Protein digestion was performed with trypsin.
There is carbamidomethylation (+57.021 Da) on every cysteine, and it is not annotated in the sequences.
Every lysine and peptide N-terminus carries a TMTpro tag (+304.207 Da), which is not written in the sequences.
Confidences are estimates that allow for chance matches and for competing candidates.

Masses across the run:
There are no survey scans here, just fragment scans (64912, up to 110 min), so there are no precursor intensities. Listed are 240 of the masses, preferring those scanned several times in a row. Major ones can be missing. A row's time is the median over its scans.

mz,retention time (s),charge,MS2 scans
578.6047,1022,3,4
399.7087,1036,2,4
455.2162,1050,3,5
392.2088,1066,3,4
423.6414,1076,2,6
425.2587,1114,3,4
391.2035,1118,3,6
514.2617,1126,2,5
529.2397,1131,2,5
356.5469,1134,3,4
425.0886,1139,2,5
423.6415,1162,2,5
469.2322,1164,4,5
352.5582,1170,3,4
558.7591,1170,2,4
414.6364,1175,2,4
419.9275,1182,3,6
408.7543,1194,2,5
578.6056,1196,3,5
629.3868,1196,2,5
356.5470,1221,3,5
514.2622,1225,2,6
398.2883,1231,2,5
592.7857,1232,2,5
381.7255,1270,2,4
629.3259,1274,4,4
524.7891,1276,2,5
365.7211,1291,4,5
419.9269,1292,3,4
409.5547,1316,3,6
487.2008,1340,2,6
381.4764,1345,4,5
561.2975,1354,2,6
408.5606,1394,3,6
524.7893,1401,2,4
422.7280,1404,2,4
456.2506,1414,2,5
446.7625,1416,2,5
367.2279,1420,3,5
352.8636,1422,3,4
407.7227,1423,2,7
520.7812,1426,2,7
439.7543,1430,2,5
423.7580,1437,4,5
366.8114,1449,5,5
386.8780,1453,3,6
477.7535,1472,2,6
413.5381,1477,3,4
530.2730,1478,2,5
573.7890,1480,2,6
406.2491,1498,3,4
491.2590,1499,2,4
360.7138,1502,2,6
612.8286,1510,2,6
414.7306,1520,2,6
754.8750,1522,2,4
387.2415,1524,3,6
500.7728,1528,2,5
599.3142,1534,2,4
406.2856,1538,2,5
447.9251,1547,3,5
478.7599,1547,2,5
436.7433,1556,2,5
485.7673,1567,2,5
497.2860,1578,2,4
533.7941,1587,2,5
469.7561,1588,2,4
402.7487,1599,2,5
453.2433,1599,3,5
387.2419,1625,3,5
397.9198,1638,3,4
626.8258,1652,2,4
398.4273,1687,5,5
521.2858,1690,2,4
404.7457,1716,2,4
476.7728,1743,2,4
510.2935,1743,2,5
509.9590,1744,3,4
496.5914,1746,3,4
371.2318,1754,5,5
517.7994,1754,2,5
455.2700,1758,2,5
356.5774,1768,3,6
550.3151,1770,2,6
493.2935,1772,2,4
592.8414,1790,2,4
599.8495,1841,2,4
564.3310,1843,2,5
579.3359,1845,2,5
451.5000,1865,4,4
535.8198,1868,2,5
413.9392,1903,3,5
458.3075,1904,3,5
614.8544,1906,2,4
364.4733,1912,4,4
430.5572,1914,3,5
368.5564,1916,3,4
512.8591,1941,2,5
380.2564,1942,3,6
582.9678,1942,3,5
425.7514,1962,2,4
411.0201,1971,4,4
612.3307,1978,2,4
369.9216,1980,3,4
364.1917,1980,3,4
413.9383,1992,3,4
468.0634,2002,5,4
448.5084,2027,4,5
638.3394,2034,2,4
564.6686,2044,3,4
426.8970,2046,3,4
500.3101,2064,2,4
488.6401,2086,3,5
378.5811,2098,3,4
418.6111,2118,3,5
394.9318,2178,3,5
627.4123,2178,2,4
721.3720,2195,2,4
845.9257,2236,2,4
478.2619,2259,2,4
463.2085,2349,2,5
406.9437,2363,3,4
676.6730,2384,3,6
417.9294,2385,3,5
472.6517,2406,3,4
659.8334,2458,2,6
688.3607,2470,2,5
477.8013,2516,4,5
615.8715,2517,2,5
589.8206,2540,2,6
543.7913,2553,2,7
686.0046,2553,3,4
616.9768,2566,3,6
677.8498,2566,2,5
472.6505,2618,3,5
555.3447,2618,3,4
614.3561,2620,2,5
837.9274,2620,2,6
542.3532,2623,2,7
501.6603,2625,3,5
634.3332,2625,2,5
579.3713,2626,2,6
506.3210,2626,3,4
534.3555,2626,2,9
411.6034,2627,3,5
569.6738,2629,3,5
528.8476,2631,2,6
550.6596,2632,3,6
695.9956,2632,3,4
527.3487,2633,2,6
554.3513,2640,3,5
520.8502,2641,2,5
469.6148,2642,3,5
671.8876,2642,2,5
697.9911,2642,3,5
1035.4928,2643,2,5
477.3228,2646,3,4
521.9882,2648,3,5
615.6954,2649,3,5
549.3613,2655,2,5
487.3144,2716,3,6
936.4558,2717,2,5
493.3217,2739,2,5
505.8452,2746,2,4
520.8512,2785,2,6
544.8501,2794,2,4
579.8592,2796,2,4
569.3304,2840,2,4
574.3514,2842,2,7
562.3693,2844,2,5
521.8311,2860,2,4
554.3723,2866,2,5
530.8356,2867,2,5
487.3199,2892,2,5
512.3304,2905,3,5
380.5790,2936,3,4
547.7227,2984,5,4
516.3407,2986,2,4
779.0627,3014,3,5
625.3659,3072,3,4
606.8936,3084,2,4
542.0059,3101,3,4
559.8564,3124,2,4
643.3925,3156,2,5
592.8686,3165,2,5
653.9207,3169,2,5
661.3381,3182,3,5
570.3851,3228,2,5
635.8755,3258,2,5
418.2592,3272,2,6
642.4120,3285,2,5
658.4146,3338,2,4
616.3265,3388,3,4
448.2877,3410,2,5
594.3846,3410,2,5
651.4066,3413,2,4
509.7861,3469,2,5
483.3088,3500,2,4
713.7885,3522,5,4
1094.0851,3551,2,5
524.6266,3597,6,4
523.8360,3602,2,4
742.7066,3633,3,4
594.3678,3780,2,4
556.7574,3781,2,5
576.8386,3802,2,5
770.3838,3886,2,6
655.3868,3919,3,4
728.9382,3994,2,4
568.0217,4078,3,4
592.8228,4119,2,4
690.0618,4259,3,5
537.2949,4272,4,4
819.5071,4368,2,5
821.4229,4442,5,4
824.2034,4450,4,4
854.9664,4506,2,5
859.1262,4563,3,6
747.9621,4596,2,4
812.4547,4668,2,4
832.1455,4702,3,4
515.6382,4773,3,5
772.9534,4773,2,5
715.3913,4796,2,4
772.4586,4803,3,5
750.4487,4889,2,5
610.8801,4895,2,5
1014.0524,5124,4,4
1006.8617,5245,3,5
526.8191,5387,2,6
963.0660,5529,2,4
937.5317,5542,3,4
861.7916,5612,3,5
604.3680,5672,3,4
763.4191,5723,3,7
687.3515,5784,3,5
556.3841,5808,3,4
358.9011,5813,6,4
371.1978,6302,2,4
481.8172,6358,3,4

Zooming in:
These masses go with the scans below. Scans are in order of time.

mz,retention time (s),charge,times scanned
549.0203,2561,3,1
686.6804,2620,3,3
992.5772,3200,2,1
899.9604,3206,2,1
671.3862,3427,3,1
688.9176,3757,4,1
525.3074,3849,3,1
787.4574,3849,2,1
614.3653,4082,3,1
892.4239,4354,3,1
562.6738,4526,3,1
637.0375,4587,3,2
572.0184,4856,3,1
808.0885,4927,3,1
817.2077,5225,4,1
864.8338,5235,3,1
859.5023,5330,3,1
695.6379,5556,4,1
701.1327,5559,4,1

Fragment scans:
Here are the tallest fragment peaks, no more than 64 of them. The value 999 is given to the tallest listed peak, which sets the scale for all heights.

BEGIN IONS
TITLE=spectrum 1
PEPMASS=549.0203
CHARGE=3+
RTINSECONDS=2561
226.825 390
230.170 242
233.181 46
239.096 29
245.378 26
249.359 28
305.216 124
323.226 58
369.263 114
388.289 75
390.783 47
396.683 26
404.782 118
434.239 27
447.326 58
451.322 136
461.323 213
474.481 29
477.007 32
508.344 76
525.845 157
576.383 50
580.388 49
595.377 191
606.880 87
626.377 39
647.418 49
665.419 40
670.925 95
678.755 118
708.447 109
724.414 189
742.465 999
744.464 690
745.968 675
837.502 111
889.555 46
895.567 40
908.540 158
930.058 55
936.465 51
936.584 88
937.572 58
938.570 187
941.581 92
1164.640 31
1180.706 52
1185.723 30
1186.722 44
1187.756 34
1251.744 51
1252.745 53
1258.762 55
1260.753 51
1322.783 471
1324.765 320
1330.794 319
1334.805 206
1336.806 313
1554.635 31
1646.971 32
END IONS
Interpretation: KAIESGK
How sure: confident, 99%
Peak assignments: 451.322 is y1 +K, 508.344 is y2 +G, 595.377 is y3 +S, 724.414 is y4 +E, 837.502 is y5 +I, 908.540 is y6 +A, 369.263 is b1^2 +K, 404.782 is b2^2 +A, 461.323 is b3^2 +I, 525.845 is b4^2 +E, 305.216 is tag ion

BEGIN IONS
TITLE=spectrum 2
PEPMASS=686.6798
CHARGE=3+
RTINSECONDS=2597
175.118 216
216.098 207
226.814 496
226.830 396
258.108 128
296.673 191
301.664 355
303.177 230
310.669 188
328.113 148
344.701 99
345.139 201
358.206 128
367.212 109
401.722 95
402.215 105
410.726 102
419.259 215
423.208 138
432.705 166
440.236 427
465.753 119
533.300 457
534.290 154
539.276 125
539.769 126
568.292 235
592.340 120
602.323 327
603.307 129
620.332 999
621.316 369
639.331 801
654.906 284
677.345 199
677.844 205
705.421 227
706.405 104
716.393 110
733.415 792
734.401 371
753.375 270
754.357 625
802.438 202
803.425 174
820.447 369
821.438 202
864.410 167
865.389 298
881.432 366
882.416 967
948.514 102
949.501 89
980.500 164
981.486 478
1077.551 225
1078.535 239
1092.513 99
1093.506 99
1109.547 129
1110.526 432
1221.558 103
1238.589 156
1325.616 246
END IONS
Interpretation: NNSLSQEVQN(deam)AQHQR
How sure: probable, 90%
Runners-up: NNSLSQEVQ(deam)NAQHQR (unlikely, 10%)
These differ only in where the modification sits.
Peak assignments (first sequence): 175.118 is y1 +R, 303.177 is y2 +Q, 440.236 is y3 +H, 568.292 is y4 +Q, 639.331 is y5 +A, 754.357 is y6 +N(deam), 882.416 is y7 +Q, 981.486 is y8 +V, 1110.526 is y9 +E, 1238.589 is y10 +Q, 1325.616 is y11 +S, 419.259 is b1 +N, 533.300 is b2 +N, 620.332 is b3 +S, 733.415 is b4 +L, 820.447 is b5 +S, 948.514 is b6 +Q, 1077.551 is b7 +E, 423.208 is y3-NH3, 865.389 is y7-NH3, 1092.513 is y9-H2O, 1093.506 is y9-NH3, 1221.558 is y10-NH3, 602.323 is b3-H2O, 603.307 is b3-NH3, 716.393 is b4-NH3, 802.438 is b5-H2O, 803.425 is b5-NH3, 592.340 is a3, 705.421 is a4, 216.098 is int(SQ), 258.108 is int(QE), 345.139 is int(SQE)

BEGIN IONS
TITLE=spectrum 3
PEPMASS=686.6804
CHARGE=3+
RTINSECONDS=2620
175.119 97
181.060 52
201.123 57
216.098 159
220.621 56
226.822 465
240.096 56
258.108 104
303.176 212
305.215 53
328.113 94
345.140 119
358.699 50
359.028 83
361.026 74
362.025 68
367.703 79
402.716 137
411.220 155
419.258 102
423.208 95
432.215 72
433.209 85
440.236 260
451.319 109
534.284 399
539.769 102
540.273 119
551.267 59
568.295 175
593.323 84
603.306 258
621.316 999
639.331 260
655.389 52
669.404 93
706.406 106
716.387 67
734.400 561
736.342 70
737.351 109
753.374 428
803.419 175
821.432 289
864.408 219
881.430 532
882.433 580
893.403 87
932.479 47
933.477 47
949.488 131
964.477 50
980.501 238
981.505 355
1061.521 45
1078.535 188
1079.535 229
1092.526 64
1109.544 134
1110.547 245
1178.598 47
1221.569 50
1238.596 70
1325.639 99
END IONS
The same precursor as scan 2 and at about the same time. A modification may sit on another residue here, which would move the fragments between the two sites. The peaks in common include scan 2's b1, y1, y2, y3, y4 and y5.
Interpretation: NN(deam)SLSQEVQNAQHQR
How sure: confident, 98%
Peak assignments: 175.119 is y1 +R, 303.176 is y2 +Q, 440.236 is y3 +H, 220.621 is y3^2, 568.295 is y4 +Q, 639.331 is y5 +A, 753.374 is y6 +N, 881.430 is y7 +Q, 980.501 is y8 +V, 1109.544 is y9 +E, 419.258 is b1 +N, 534.284 is b2 +N(deam), 621.316 is b3 +S, 734.400 is b4 +L, 821.432 is b5 +S, 949.488 is b6 +Q, 1078.535 is b7 +E, 423.208 is y3-NH3, 551.267 is y4-NH3, 736.342 is y6-NH3, 864.408 is y7-NH3, 1092.526 is y9-NH3, 603.306 is b3-H2O, 716.387 is b4-H2O, 803.419 is b5-H2O, 593.323 is a3, 706.406 is a4, 201.123 is int(SL), 216.098 is int(SQ), 240.096 is int(QE-H2O), 258.108 is int(QE), 345.140 is int(SQE), 305.215 is tag ion, 882.433 is y7 M+1, 1079.535 is b7 M+1

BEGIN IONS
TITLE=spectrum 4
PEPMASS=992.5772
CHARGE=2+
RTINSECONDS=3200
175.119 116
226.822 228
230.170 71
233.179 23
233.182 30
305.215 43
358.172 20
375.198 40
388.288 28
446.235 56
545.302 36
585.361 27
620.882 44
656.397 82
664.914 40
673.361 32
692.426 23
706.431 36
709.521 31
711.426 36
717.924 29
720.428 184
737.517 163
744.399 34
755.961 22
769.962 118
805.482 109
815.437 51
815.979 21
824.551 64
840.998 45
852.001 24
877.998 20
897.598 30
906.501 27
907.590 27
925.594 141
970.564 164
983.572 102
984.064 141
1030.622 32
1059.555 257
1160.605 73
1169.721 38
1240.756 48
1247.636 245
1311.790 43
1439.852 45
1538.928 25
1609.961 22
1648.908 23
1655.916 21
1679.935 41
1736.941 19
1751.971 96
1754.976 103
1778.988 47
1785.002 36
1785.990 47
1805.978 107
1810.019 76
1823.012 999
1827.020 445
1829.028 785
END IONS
Interpretation: KSTPFAAQVAAER
How sure: confident, 99%
Peak assignments: 175.119 is y1 +R, 375.198 is y3 +AE, 446.235 is y4 +A, 545.302 is y5 +V, 673.361 is y6 +Q, 744.399 is y7 +A, 815.437 is y8 +A, 1059.555 is y10 +PF, 1160.605 is y11 +T, 1247.636 is y12 +S, 737.517 is b1 +K, 824.551 is b2 +S, 925.594 is b3 +T, 1169.721 is b5 +PF, 1240.756 is b6 +A, 620.882 is b6^2, 1311.790 is b7 +A, 656.397 is b7^2, 1439.852 is b8 +Q, 720.428 is b8^2, 1538.928 is b9 +V, 769.962 is b9^2, 1609.961 is b10 +A, 805.482 is b10^2, 840.998 is b11^2 +A, 1810.019 is b12 +E, 358.172 is y3-NH3, 907.590 is b3-H2O, 711.426 is b8-H2O^2, 709.521 is a1, 897.598 is a3, 983.572 is p-H2O^2, 984.064 is p-NH3^2, 305.215 is tag ion

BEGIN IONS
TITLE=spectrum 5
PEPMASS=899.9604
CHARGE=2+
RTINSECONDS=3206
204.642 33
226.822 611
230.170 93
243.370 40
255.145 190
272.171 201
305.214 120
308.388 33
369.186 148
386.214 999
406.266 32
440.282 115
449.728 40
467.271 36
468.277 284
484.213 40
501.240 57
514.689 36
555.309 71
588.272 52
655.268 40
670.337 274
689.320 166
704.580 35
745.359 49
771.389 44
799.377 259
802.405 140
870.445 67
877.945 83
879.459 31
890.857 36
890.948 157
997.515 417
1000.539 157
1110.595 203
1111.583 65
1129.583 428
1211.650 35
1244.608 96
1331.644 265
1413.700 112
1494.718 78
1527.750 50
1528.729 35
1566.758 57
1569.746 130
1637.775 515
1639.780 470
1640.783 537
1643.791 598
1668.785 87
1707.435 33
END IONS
Interpretation: YSDEVVITSDNPR
How sure: confident, 99%
Peak assignments: 272.171 is y2 +PR, 386.214 is y3 +N, 501.240 is y4 +D, 588.272 is y5 +S, 689.320 is y6 +T, 802.405 is y7 +I, 1000.539 is y9 +VV, 1129.583 is y10 +E, 1244.608 is y11 +D, 1331.644 is y12 +S, 468.277 is b1 +Y, 555.309 is b2 +S, 670.337 is b3 +D, 799.377 is b4 +E, 997.515 is b6 +VV, 1110.595 is b7 +I, 1211.650 is b8 +T, 1413.700 is b10 +SD, 1527.750 is b11 +N, 255.145 is y2-NH3, 369.186 is y3-NH3, 484.213 is y4-NH3, 1111.583 is y10-H2O, 440.282 is a1, 771.389 is a4, 890.948 is p-H2O^2, 305.214 is tag ion

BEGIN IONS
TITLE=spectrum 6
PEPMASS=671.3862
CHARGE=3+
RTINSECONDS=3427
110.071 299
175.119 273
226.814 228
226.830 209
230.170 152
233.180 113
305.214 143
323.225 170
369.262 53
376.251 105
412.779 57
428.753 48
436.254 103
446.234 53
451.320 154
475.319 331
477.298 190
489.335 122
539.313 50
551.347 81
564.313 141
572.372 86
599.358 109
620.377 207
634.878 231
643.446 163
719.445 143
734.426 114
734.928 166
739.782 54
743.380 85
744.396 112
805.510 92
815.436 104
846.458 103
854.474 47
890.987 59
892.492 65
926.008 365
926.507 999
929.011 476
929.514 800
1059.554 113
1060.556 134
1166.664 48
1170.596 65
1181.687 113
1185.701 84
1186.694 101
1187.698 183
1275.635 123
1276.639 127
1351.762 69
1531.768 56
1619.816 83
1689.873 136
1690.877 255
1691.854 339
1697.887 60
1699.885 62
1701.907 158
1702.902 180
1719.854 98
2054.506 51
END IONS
Against scan 4, the neutral mass is about 28.00 Da heavier. The peaks in common include that scan's y1, y4, y7, y8 and y10. Moved by the same mass, divided by the ion's charge: that scan's b6^2 to 634.878, b8^2 to 734.426, y12 to 1275.635.
Interpretation: KST(fo)PFAAQVAAER
How sure: likely, 80%
Runners-up: KS(fo)TPFAAQVAAER (unlikely, 10%)
These differ only in where the modification sits.
Peak assignments (first sequence): 175.119 is y1 +R, 446.234 is y4 +AAE, 744.396 is y7 +AQV, 815.436 is y8 +A, 1059.554 is y10 +PF, 1275.635 is y12 +ST(fo), 369.262 is b1^2 +K, 412.779 is b2^2 +S, 477.298 is b3^2 +T(fo), 599.358 is b5^2 +PF, 634.878 is b6^2 +A, 734.426 is b8^2 +AQ, 1170.596 is y11-H2O, 305.214 is tag ion, 734.928 is b8^2 M+1, 1060.556 is y10 M+1, 1276.639 is y12 M+1

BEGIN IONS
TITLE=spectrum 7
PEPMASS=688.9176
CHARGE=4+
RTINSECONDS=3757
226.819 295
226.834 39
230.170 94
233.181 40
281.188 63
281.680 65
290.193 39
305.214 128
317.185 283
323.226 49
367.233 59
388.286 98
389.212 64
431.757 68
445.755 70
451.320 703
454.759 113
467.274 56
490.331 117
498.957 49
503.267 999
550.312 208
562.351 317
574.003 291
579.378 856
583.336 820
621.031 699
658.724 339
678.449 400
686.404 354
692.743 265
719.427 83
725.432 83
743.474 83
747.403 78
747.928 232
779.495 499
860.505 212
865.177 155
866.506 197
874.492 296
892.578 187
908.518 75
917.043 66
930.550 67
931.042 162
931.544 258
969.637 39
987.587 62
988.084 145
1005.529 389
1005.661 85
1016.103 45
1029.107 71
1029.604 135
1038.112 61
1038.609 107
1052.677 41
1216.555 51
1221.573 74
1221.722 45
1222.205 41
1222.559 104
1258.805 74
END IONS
Interpretation: RGDGSIN(deam)GKPGVILTVQK
How sure: confident, 98%
Peak assignments: 451.320 is y1 +K, 579.378 is y2 +Q, 290.193 is y2^2, 678.449 is y3 +V, 779.495 is y4 +T, 892.578 is y5 +L, 1005.661 is y6 +I, 1258.805 is y9 +PGV, 317.185 is b3^2 +RGD, 389.212 is b5^2 +GS, 445.755 is b6^2 +I, 1005.529 is b7 +N(deam), 503.267 is b7^2, 747.928 is b9^2 +GK, 498.957 is b9^3, 550.312 is b11^3 +PG, 874.492 is b12^2 +V, 583.336 is b12^3, 931.042 is b13^2 +I, 621.031 is b13^3, 987.587 is b14^2 +L, 658.724 is b14^3, 1038.112 is b15^2 +T, 725.432 is b16^3 +V, 562.351 is y2-NH3, 281.680 is y2-NH3^2, 1029.107 is b15-H2O^2, 1029.604 is b15-NH3^2, 367.233 is int(PGVI), 490.331 is int(GK), 305.214 is tag ion, 931.544 is b13^2 M+1, 1038.609 is b15^2 M+1

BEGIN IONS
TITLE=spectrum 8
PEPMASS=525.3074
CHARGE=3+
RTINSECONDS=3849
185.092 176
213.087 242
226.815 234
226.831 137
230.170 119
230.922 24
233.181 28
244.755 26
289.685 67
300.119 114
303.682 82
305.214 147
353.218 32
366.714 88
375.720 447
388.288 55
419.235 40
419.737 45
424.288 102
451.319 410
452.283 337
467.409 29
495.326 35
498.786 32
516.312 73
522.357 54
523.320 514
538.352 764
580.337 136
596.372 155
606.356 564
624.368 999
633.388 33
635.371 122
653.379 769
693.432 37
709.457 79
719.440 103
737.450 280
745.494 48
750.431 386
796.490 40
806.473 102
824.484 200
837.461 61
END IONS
Interpretation: FATLSPDSK
How sure: confident, 99%
Peak assignments: 451.319 is y1 +K, 538.352 is y2 +S, 653.379 is y3 +D, 750.431 is y4 +P, 375.720 is y4^2, 837.461 is y5 +S, 419.235 is y5^2, 452.283 is b1 +F, 523.320 is b2 +A, 624.368 is b3 +T, 737.450 is b4 +L, 824.484 is b5 +S, 635.371 is y3-H2O, 366.714 is y4-H2O^2, 606.356 is b3-H2O, 719.440 is b4-H2O, 806.473 is b5-H2O, 424.288 is a1, 495.326 is a2, 596.372 is a3, 709.457 is a4, 796.490 is a5, 185.092 is int(SP), 213.087 is int(PD), 300.119 is int(SPD), 305.214 is tag ion

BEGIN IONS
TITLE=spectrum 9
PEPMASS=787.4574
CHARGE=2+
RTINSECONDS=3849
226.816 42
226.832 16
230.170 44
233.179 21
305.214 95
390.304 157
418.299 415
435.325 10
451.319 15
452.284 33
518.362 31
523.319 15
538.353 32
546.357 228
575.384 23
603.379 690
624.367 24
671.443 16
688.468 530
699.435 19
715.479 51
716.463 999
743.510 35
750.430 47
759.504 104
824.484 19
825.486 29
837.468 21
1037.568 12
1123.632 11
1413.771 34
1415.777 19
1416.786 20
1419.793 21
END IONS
The same neutral mass as scan 8, in a different charge state and at about the same time. Shared peaks include that scan's b1, b2, b3, b5, y1, y2, y4 and y5.
Interpretation: FATLSPDSK
How sure: probable, 90%
Peak assignments: 451.319 is y1 +K, 538.353 is y2 +S, 750.430 is y4 +PD, 837.468 is y5 +S, 452.284 is b1 +F, 523.319 is b2 +A, 624.367 is b3 +T, 824.484 is b5 +LS, 305.214 is tag ion

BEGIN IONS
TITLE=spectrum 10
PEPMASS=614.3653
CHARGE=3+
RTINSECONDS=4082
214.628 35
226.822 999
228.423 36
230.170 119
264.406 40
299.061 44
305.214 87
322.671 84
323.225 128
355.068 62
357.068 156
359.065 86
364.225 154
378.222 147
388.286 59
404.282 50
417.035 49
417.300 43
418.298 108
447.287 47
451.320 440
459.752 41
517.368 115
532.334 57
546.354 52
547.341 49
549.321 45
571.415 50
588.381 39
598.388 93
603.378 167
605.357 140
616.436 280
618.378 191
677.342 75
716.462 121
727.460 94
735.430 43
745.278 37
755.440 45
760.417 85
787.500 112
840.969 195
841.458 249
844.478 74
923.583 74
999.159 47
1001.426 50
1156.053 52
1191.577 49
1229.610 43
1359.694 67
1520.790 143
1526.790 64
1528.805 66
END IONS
Interpretation: LEAHYPVLYK
How sure: confident, 99%
Peak assignments: 451.320 is y1 +K, 727.460 is y3 +LY, 923.583 is y5 +PV, 418.298 is b1 +L, 547.341 is b2 +E, 618.378 is b3 +A, 755.440 is b4 +H, 378.222 is b4^2, 459.752 is b5^2 +Y, 605.357 is b8-H2O^2, 305.214 is tag ion

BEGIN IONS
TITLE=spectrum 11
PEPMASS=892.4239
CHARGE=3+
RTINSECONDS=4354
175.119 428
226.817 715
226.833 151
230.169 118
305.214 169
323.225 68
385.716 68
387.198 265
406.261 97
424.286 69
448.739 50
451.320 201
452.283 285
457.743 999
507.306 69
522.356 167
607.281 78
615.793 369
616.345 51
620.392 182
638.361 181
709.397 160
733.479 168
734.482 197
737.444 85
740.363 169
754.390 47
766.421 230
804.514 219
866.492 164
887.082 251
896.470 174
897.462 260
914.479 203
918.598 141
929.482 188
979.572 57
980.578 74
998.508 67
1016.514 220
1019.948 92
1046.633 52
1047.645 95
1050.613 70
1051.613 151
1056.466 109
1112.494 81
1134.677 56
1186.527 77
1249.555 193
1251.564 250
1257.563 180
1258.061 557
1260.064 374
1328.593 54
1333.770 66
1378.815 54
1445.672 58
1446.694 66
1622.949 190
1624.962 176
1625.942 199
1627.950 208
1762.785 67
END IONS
Interpretation: FWAGYSWQDNSDGSGAVRPDR
How sure: confident, 99%
Peak assignments: 175.119 is y1 +R, 387.198 is y3 +PD, 385.716 is y7^2, 914.479 is y9 +GS, 457.743 is y9^2, 615.793 is y12^2 +NSD, 1112.494 is y20^2, 452.283 is b1 +F, 638.361 is b2 +W, 709.397 is b3 +A, 766.421 is b4 +G, 929.482 is b5 +Y, 1016.514 is b6 +S, 1445.672 is b9 +WQD, 896.470 is y9-H2O, 448.739 is y9-H2O^2, 607.281 is y12-NH3^2, 998.508 is b6-H2O, 424.286 is a1, 305.214 is tag ion
Probably mixed in: TTLLAIESQAK (2+, m/z 892.04): 451.320 is y1, 507.306 is b2, 522.356 is y2, 620.392 is b3, 733.479 is b4, 737.444 is y4, 804.514 is b5, 866.492 is y5, 979.572 is y6, 1046.633 is b7, 1050.613 is y7

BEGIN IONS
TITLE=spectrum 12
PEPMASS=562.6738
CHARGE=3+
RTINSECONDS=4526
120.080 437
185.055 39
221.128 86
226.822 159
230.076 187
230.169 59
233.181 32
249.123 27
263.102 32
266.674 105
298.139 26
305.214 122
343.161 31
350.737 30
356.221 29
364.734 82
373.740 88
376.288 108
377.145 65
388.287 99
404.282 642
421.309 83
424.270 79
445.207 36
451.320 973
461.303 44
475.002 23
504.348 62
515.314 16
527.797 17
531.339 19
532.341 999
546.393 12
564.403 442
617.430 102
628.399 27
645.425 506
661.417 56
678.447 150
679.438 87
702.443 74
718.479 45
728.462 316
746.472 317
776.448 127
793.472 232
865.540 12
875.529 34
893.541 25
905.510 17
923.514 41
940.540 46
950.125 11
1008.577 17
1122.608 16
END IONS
Interpretation: VQLTFN(deam)NLK
How sure: possible, 60%
Runners-up: VQITFN(deam)NLK (unlikely, 25%); VQLTFNN(deam)LK (unlikely, 10%)
Peak assignments (first sequence): 451.320 is y1 +K, 564.403 is y2 +L, 678.447 is y3 +N, 793.472 is y4 +N(deam), 940.540 is y5 +F, 404.282 is b1 +V, 532.341 is b2 +Q, 645.425 is b3 +L, 746.472 is b4 +T, 893.541 is b5 +F, 1008.577 is b6 +N(deam), 1122.608 is b7 +N, 546.393 is y2-H2O, 661.417 is y3-NH3, 776.448 is y4-NH3, 923.514 is y5-NH3, 515.314 is b2-NH3, 628.399 is b3-NH3, 728.462 is b4-H2O, 875.529 is b5-H2O, 376.288 is a1, 504.348 is a2, 617.430 is a3, 718.479 is a4, 865.540 is a5, 221.128 is int(TF-CO), 230.076 is int(N(deam)N), 249.123 is int(TF), 263.102 is int(FN(deam)), 343.161 is int(N(deam)NL), 377.145 is int(FN(deam)N), 120.080 is F immonium, 305.214 is tag ion

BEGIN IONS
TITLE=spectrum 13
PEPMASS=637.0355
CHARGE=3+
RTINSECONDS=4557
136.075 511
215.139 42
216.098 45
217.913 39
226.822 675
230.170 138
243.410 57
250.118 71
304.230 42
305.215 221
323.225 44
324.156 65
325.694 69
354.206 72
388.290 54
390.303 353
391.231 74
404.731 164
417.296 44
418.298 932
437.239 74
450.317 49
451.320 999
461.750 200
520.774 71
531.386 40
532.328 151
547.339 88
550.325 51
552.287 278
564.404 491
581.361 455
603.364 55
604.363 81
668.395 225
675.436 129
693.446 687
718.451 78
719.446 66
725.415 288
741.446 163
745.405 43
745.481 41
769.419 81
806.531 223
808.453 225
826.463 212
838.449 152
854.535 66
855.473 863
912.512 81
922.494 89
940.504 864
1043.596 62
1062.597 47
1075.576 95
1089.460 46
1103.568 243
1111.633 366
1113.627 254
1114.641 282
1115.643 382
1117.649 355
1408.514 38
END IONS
Interpretation: LYSGTNYIELK
How sure: confident, 99%
Peak assignments: 451.320 is y1 +K, 564.404 is y2 +L, 693.446 is y3 +E, 806.531 is y4 +I, 418.298 is b1 +L, 581.361 is b2 +Y, 668.395 is b3 +S, 725.415 is b4 +G, 826.463 is b5 +T, 940.504 is b6 +N, 1103.568 is b7 +Y, 675.436 is y3-H2O, 808.453 is b5-H2O, 922.494 is b6-H2O, 390.303 is a1, 912.512 is a6, 1075.576 is a7, 216.098 is int(TN), 136.075 is Y immonium, 305.215 is tag ion

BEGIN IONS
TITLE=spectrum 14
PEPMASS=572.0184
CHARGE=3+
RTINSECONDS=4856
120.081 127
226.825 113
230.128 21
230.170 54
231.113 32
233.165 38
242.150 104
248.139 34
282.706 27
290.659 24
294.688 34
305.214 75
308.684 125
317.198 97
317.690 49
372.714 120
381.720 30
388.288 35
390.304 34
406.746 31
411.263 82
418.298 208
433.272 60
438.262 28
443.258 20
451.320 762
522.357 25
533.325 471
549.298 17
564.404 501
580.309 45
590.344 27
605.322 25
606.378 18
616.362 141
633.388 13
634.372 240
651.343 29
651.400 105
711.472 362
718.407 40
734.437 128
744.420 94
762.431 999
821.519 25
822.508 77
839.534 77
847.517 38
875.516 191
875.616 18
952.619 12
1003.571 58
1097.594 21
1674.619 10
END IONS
Interpretation: LDTQIQFLK
How sure: confident, 99%
Peak assignments: 451.320 is y1 +K, 564.404 is y2 +L, 282.706 is y2^2, 711.472 is y3 +F, 839.534 is y4 +Q, 952.619 is y5 +I, 418.298 is b1 +L, 533.325 is b2 +D, 634.372 is b3 +T, 762.431 is b4 +Q, 875.516 is b5 +I, 1003.571 is b6 +Q, 821.519 is y4-H2O, 822.508 is y4-NH3, 616.362 is b3-H2O, 744.420 is b4-H2O, 390.304 is a1, 606.378 is a3, 734.437 is a4, 847.517 is a5, 242.150 is int(QI), 120.081 is F immonium, 305.214 is tag ion

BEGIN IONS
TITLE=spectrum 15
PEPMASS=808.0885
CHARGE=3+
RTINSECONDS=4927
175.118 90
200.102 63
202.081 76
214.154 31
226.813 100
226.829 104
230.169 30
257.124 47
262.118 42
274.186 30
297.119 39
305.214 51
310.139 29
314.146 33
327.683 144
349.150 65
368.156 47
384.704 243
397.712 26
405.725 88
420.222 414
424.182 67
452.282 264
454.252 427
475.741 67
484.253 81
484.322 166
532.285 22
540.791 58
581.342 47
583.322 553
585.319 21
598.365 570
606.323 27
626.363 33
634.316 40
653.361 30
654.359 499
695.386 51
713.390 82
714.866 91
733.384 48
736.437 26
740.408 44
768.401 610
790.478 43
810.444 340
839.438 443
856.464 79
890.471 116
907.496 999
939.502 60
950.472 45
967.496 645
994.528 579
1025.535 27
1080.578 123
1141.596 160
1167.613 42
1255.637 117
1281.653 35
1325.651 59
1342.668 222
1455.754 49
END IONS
Interpretation: FMANAQISNFSPPDNPIVR
How sure: confident, 99%
Peak assignments: 175.118 is y1 +R, 274.186 is y2 +V, 484.322 is y4 +PI, 598.365 is y5 +N, 713.390 is y6 +D, 810.444 is y7 +P, 405.725 is y7^2, 907.496 is y8 +P, 454.252 is y8^2, 994.528 is y9 +S, 1141.596 is y10 +F, 1255.637 is y11 +N, 1342.668 is y12 +S, 1455.754 is y13 +I, 452.282 is b1 +F, 583.322 is b2 +M, 654.359 is b3 +A, 768.401 is b4 +N, 839.438 is b5 +A, 967.496 is b6 +Q, 1080.578 is b7 +I, 1167.613 is b8 +S, 1281.653 is b9 +N, 581.342 is y5-NH3, 695.386 is y6-H2O, 890.471 is y8-NH3, 1325.651 is y12-NH3, 950.472 is b6-NH3, 626.363 is a3, 740.408 is a4, 939.502 is a6, 200.102 is int(AQ), 202.081 is int(SN), 257.124 is int(ANA), 262.118 is int(NF), 310.139 is int(PPD), 314.146 is int(NAQ), 349.150 is int(SNF), 424.182 is int(PPDN), 634.316 is int(PPDNPI), 305.214 is tag ion

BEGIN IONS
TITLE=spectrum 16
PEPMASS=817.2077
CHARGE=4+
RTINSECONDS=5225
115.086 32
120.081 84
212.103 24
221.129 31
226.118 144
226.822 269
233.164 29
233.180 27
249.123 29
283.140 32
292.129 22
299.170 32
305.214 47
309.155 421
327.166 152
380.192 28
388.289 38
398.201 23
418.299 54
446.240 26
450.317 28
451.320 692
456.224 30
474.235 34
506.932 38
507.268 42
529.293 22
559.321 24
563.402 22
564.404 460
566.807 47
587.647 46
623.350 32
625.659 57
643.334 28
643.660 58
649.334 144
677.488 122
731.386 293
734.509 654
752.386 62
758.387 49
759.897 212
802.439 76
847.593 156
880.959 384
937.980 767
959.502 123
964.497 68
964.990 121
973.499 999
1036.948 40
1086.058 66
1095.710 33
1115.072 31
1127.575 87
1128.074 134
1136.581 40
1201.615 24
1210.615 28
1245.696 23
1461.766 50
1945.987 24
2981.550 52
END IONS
Interpretation: IHYREEITDGLENAPQTFIGLLK
How sure: confident, 99%
Peak assignments: 451.320 is y1 +K, 564.404 is y2 +L, 677.488 is y3 +L, 734.509 is y4 +G, 847.593 is y5 +I, 1095.710 is y7 +TF, 418.299 is b1 +I, 566.807 is b6^2, 1245.696 is b7 +I, 623.350 is b7^2, 1461.766 is b9 +TD, 731.386 is b9^2, 759.897 is b10^2 +G, 506.932 is b10^3, 880.959 is b12^2 +LE, 587.647 is b12^3, 937.980 is b13^2 +N, 625.659 is b13^3, 1945.987 is b14 +A, 973.499 is b14^2, 649.334 is b14^3, 1086.058 is b16^2 +PQ, 1136.581 is b17^2 +T, 964.497 is b14-H2O^2, 964.990 is b14-NH3^2, 1127.575 is b17-H2O^2, 1128.074 is b17-NH3^2, 221.129 is int(TF-CO), 226.118 is int(PQ), 249.123 is int(TF), 283.140 is int(NAP), 309.155 is int(PQT-H2O), 327.166 is int(PQT), 398.201 is int(APQT), 474.235 is int(PQTF), 120.081 is F immonium, 305.214 is tag ion, 507.268 is b10^3 M+1

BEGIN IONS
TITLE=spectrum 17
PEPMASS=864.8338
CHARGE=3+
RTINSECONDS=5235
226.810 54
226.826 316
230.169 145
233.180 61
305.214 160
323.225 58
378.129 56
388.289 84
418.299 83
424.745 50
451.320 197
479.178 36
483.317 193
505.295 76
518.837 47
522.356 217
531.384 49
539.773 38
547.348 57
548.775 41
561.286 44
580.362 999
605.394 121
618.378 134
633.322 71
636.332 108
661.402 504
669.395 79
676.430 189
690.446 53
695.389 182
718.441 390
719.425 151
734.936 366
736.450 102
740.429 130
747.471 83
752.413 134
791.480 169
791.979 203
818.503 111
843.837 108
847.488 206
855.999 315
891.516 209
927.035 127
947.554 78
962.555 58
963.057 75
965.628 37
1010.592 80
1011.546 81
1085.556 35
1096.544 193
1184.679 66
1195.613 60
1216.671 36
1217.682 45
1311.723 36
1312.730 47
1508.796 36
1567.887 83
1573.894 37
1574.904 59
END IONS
Interpretation: LKDAGLDFIEAAAM(ox)AK
How sure: confident, 99%
Peak assignments: 451.320 is y1 +K, 522.356 is y2 +A, 669.395 is y3 +M(ox), 740.429 is y4 +A, 1011.546 is y7 +EAA, 418.299 is b1 +L, 965.628 is b3 +KD, 483.317 is b3^2, 518.837 is b4^2 +A, 547.348 is b5^2 +G, 661.402 is b7^2 +LD, 734.936 is b8^2 +F, 791.480 is b9^2 +I, 855.999 is b10^2 +E, 891.516 is b11^2 +A, 927.035 is b12^2 +A, 962.555 is b13^2 +A, 605.394 is y3-CH4SO, 676.430 is y4-CH4SO, 747.471 is y5-CH4SO, 818.503 is y6-CH4SO, 947.554 is y7-CH4SO, 847.488 is b10-NH3^2, 305.214 is tag ion, 791.979 is b9^2 M+1, 963.057 is b13^2 M+1

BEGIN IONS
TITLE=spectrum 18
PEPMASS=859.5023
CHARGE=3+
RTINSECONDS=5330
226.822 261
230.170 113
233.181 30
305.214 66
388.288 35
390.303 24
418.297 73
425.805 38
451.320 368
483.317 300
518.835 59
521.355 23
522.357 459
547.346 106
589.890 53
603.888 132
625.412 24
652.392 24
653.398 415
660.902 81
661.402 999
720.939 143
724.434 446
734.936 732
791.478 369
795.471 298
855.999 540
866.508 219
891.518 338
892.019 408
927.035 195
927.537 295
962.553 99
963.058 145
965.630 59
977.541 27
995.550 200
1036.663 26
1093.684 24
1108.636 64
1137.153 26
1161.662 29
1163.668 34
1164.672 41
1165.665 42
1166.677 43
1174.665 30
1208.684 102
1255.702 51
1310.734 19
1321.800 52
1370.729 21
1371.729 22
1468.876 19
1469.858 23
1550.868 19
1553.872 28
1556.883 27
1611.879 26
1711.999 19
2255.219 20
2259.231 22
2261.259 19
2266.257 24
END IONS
Relative to scan 17, the neutral mass is about 15.99 Da lighter. The peaks in common include that scan's b8^2, b9^2, b10^2, b11^2, b12^2, b13^2, y1 and y2. Shifted by that mass: that scan's y3 to 653.398, y4 to 724.434, y7 to 995.550.
Interpretation: LKDAGLDFIEAAAMAK
How sure: confident, 99%
Peak assignments: 451.320 is y1 +K, 522.357 is y2 +A, 653.398 is y3 +M, 724.434 is y4 +A, 795.471 is y5 +A, 866.508 is y6 +A, 995.550 is y7 +E, 1108.636 is y8 +I, 1255.702 is y9 +F, 1370.729 is y10 +D, 1611.879 is y13 +AGL, 418.297 is b1 +L, 425.805 is b2^2 +K, 965.630 is b3 +D, 483.317 is b3^2, 1036.663 is b4 +A, 518.835 is b4^2, 1093.684 is b5 +G, 547.346 is b5^2, 603.888 is b6^2 +L, 1321.800 is b7 +D, 661.402 is b7^2, 1468.876 is b8 +F, 734.936 is b8^2, 791.478 is b9^2 +I, 855.999 is b10^2 +E, 891.518 is b11^2 +A, 927.035 is b12^2 +A, 962.553 is b13^2 +A, 977.541 is y7-H2O, 652.392 is b7-H2O^2, 390.303 is a1, 305.214 is tag ion, 892.019 is b11^2 M+1, 927.537 is b12^2 M+1, 963.058 is b13^2 M+1, 1371.729 is y10 M+1

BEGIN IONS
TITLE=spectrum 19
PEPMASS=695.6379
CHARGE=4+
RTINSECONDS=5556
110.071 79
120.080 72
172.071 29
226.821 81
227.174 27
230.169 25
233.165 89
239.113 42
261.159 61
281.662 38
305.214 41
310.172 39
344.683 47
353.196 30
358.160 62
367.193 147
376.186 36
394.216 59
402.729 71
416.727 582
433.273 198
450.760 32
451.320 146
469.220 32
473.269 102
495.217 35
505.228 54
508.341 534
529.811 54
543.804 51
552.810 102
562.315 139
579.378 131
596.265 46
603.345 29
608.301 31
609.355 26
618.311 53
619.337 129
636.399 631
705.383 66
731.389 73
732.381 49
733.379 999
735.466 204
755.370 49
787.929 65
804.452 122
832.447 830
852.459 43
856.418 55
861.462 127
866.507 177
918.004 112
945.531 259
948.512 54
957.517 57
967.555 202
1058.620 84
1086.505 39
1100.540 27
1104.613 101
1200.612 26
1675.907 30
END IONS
Interpretation: QEGNVILFIDELHTMVGAGK
How sure: confident, 99%
Peak assignments: 451.320 is y1 +K, 508.341 is y2 +G, 579.378 is y3 +A, 636.399 is y4 +G, 735.466 is y5 +V, 866.507 is y6 +M, 967.555 is y7 +T, 1104.613 is y8 +H, 552.810 is y8^2, 609.355 is y9^2 +L, 731.389 is y11^2 +DE, 787.929 is y12^2 +I, 861.462 is y13^2 +F, 918.004 is y14^2 +L, 433.273 is b1 +Q, 562.315 is b2 +E, 619.337 is b3 +G, 733.379 is b4 +N, 832.447 is b5 +V, 945.531 is b6 +I, 1058.620 is b7 +L, 1675.907 is b12, 957.517 is b14^2 +HT, 543.804 is y8-H2O^2, 852.459 is y13-H2O^2, 948.512 is b14-H2O^2, 705.383 is a4, 804.452 is a5, 172.071 is int(GN), 227.174 is int(IL), 233.165 is int(LF-CO), 239.113 is int(HT), 261.159 is int(LF), 358.160 is int(IDE), 376.186 is int(FID), 469.220 is int(HTMV), 495.217 is int(DELH), 505.228 is int(FIDE), 110.071 is H immonium, 120.080 is F immonium, 305.214 is tag ion

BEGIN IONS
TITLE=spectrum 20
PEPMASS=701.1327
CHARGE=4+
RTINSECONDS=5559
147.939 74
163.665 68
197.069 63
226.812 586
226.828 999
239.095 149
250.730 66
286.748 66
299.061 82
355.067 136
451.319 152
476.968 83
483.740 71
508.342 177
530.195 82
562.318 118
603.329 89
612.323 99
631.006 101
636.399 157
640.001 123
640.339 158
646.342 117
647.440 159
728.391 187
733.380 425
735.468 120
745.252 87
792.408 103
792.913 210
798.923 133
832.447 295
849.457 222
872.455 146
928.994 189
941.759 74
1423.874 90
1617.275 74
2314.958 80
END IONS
Against scan 19, the neutral mass is about 21.98 Da heavier. Shared peaks include scan 19's b2, b4, b5, y1, y2, y4 and y5. Shifted by that mass, divided by the ion's charge: that scan's y12^2 to 798.923, y13^2 to 872.455, y14^2 to 928.994.
Interpretation: QEGNVILFIDELHTMVGAGK plus a sodium ion in place of a proton (+21.982 Da), site not determined
How sure: probable, 90%
Peak assignments: 451.319 is y1 +K, 508.342 is y2 +G, 636.399 is y4 +GA, 735.468 is y5 +V, 798.923 is y12^2, 872.455 is y13^2 +F, 928.994 is y14^2 +L, 728.391 is y17^3 +NVI, 562.318 is b2 +QE, 733.380 is b4 +GN, 832.447 is b5 +V

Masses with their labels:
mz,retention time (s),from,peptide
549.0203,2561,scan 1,KAIESGK
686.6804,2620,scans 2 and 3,NN(deam)SLSQEVQNAQHQR
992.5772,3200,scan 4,KSTPFAAQVAAER
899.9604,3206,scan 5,YSDEVVITSDNPR
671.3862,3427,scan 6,KST(fo)PFAAQVAAER (site uncertain)
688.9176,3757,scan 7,RGDGSIN(deam)GKPGVILTVQK
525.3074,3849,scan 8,FATLSPDSK
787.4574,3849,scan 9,FATLSPDSK
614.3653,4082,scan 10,LEAHYPVLYK
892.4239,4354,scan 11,FWAGYSWQDNSDGSGAVRPDR
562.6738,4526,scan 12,VQLTFN(deam)NLK (site uncertain)
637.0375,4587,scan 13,LYSGTNYIELK
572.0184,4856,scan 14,LDTQIQFLK
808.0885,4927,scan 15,FMANAQISNFSPPDNPIVR
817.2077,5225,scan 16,IHYREEITDGLENAPQTFIGLLK
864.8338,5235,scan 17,LKDAGLDFIEAAAM(ox)AK
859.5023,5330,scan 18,LKDAGLDFIEAAAMAK
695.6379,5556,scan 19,QEGNVILFIDELHTMVGAGK
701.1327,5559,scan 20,QEGNVILFIDELHTMVGAGK with a sodium ion in place of a proton (+21.982 Da) (unlocalised)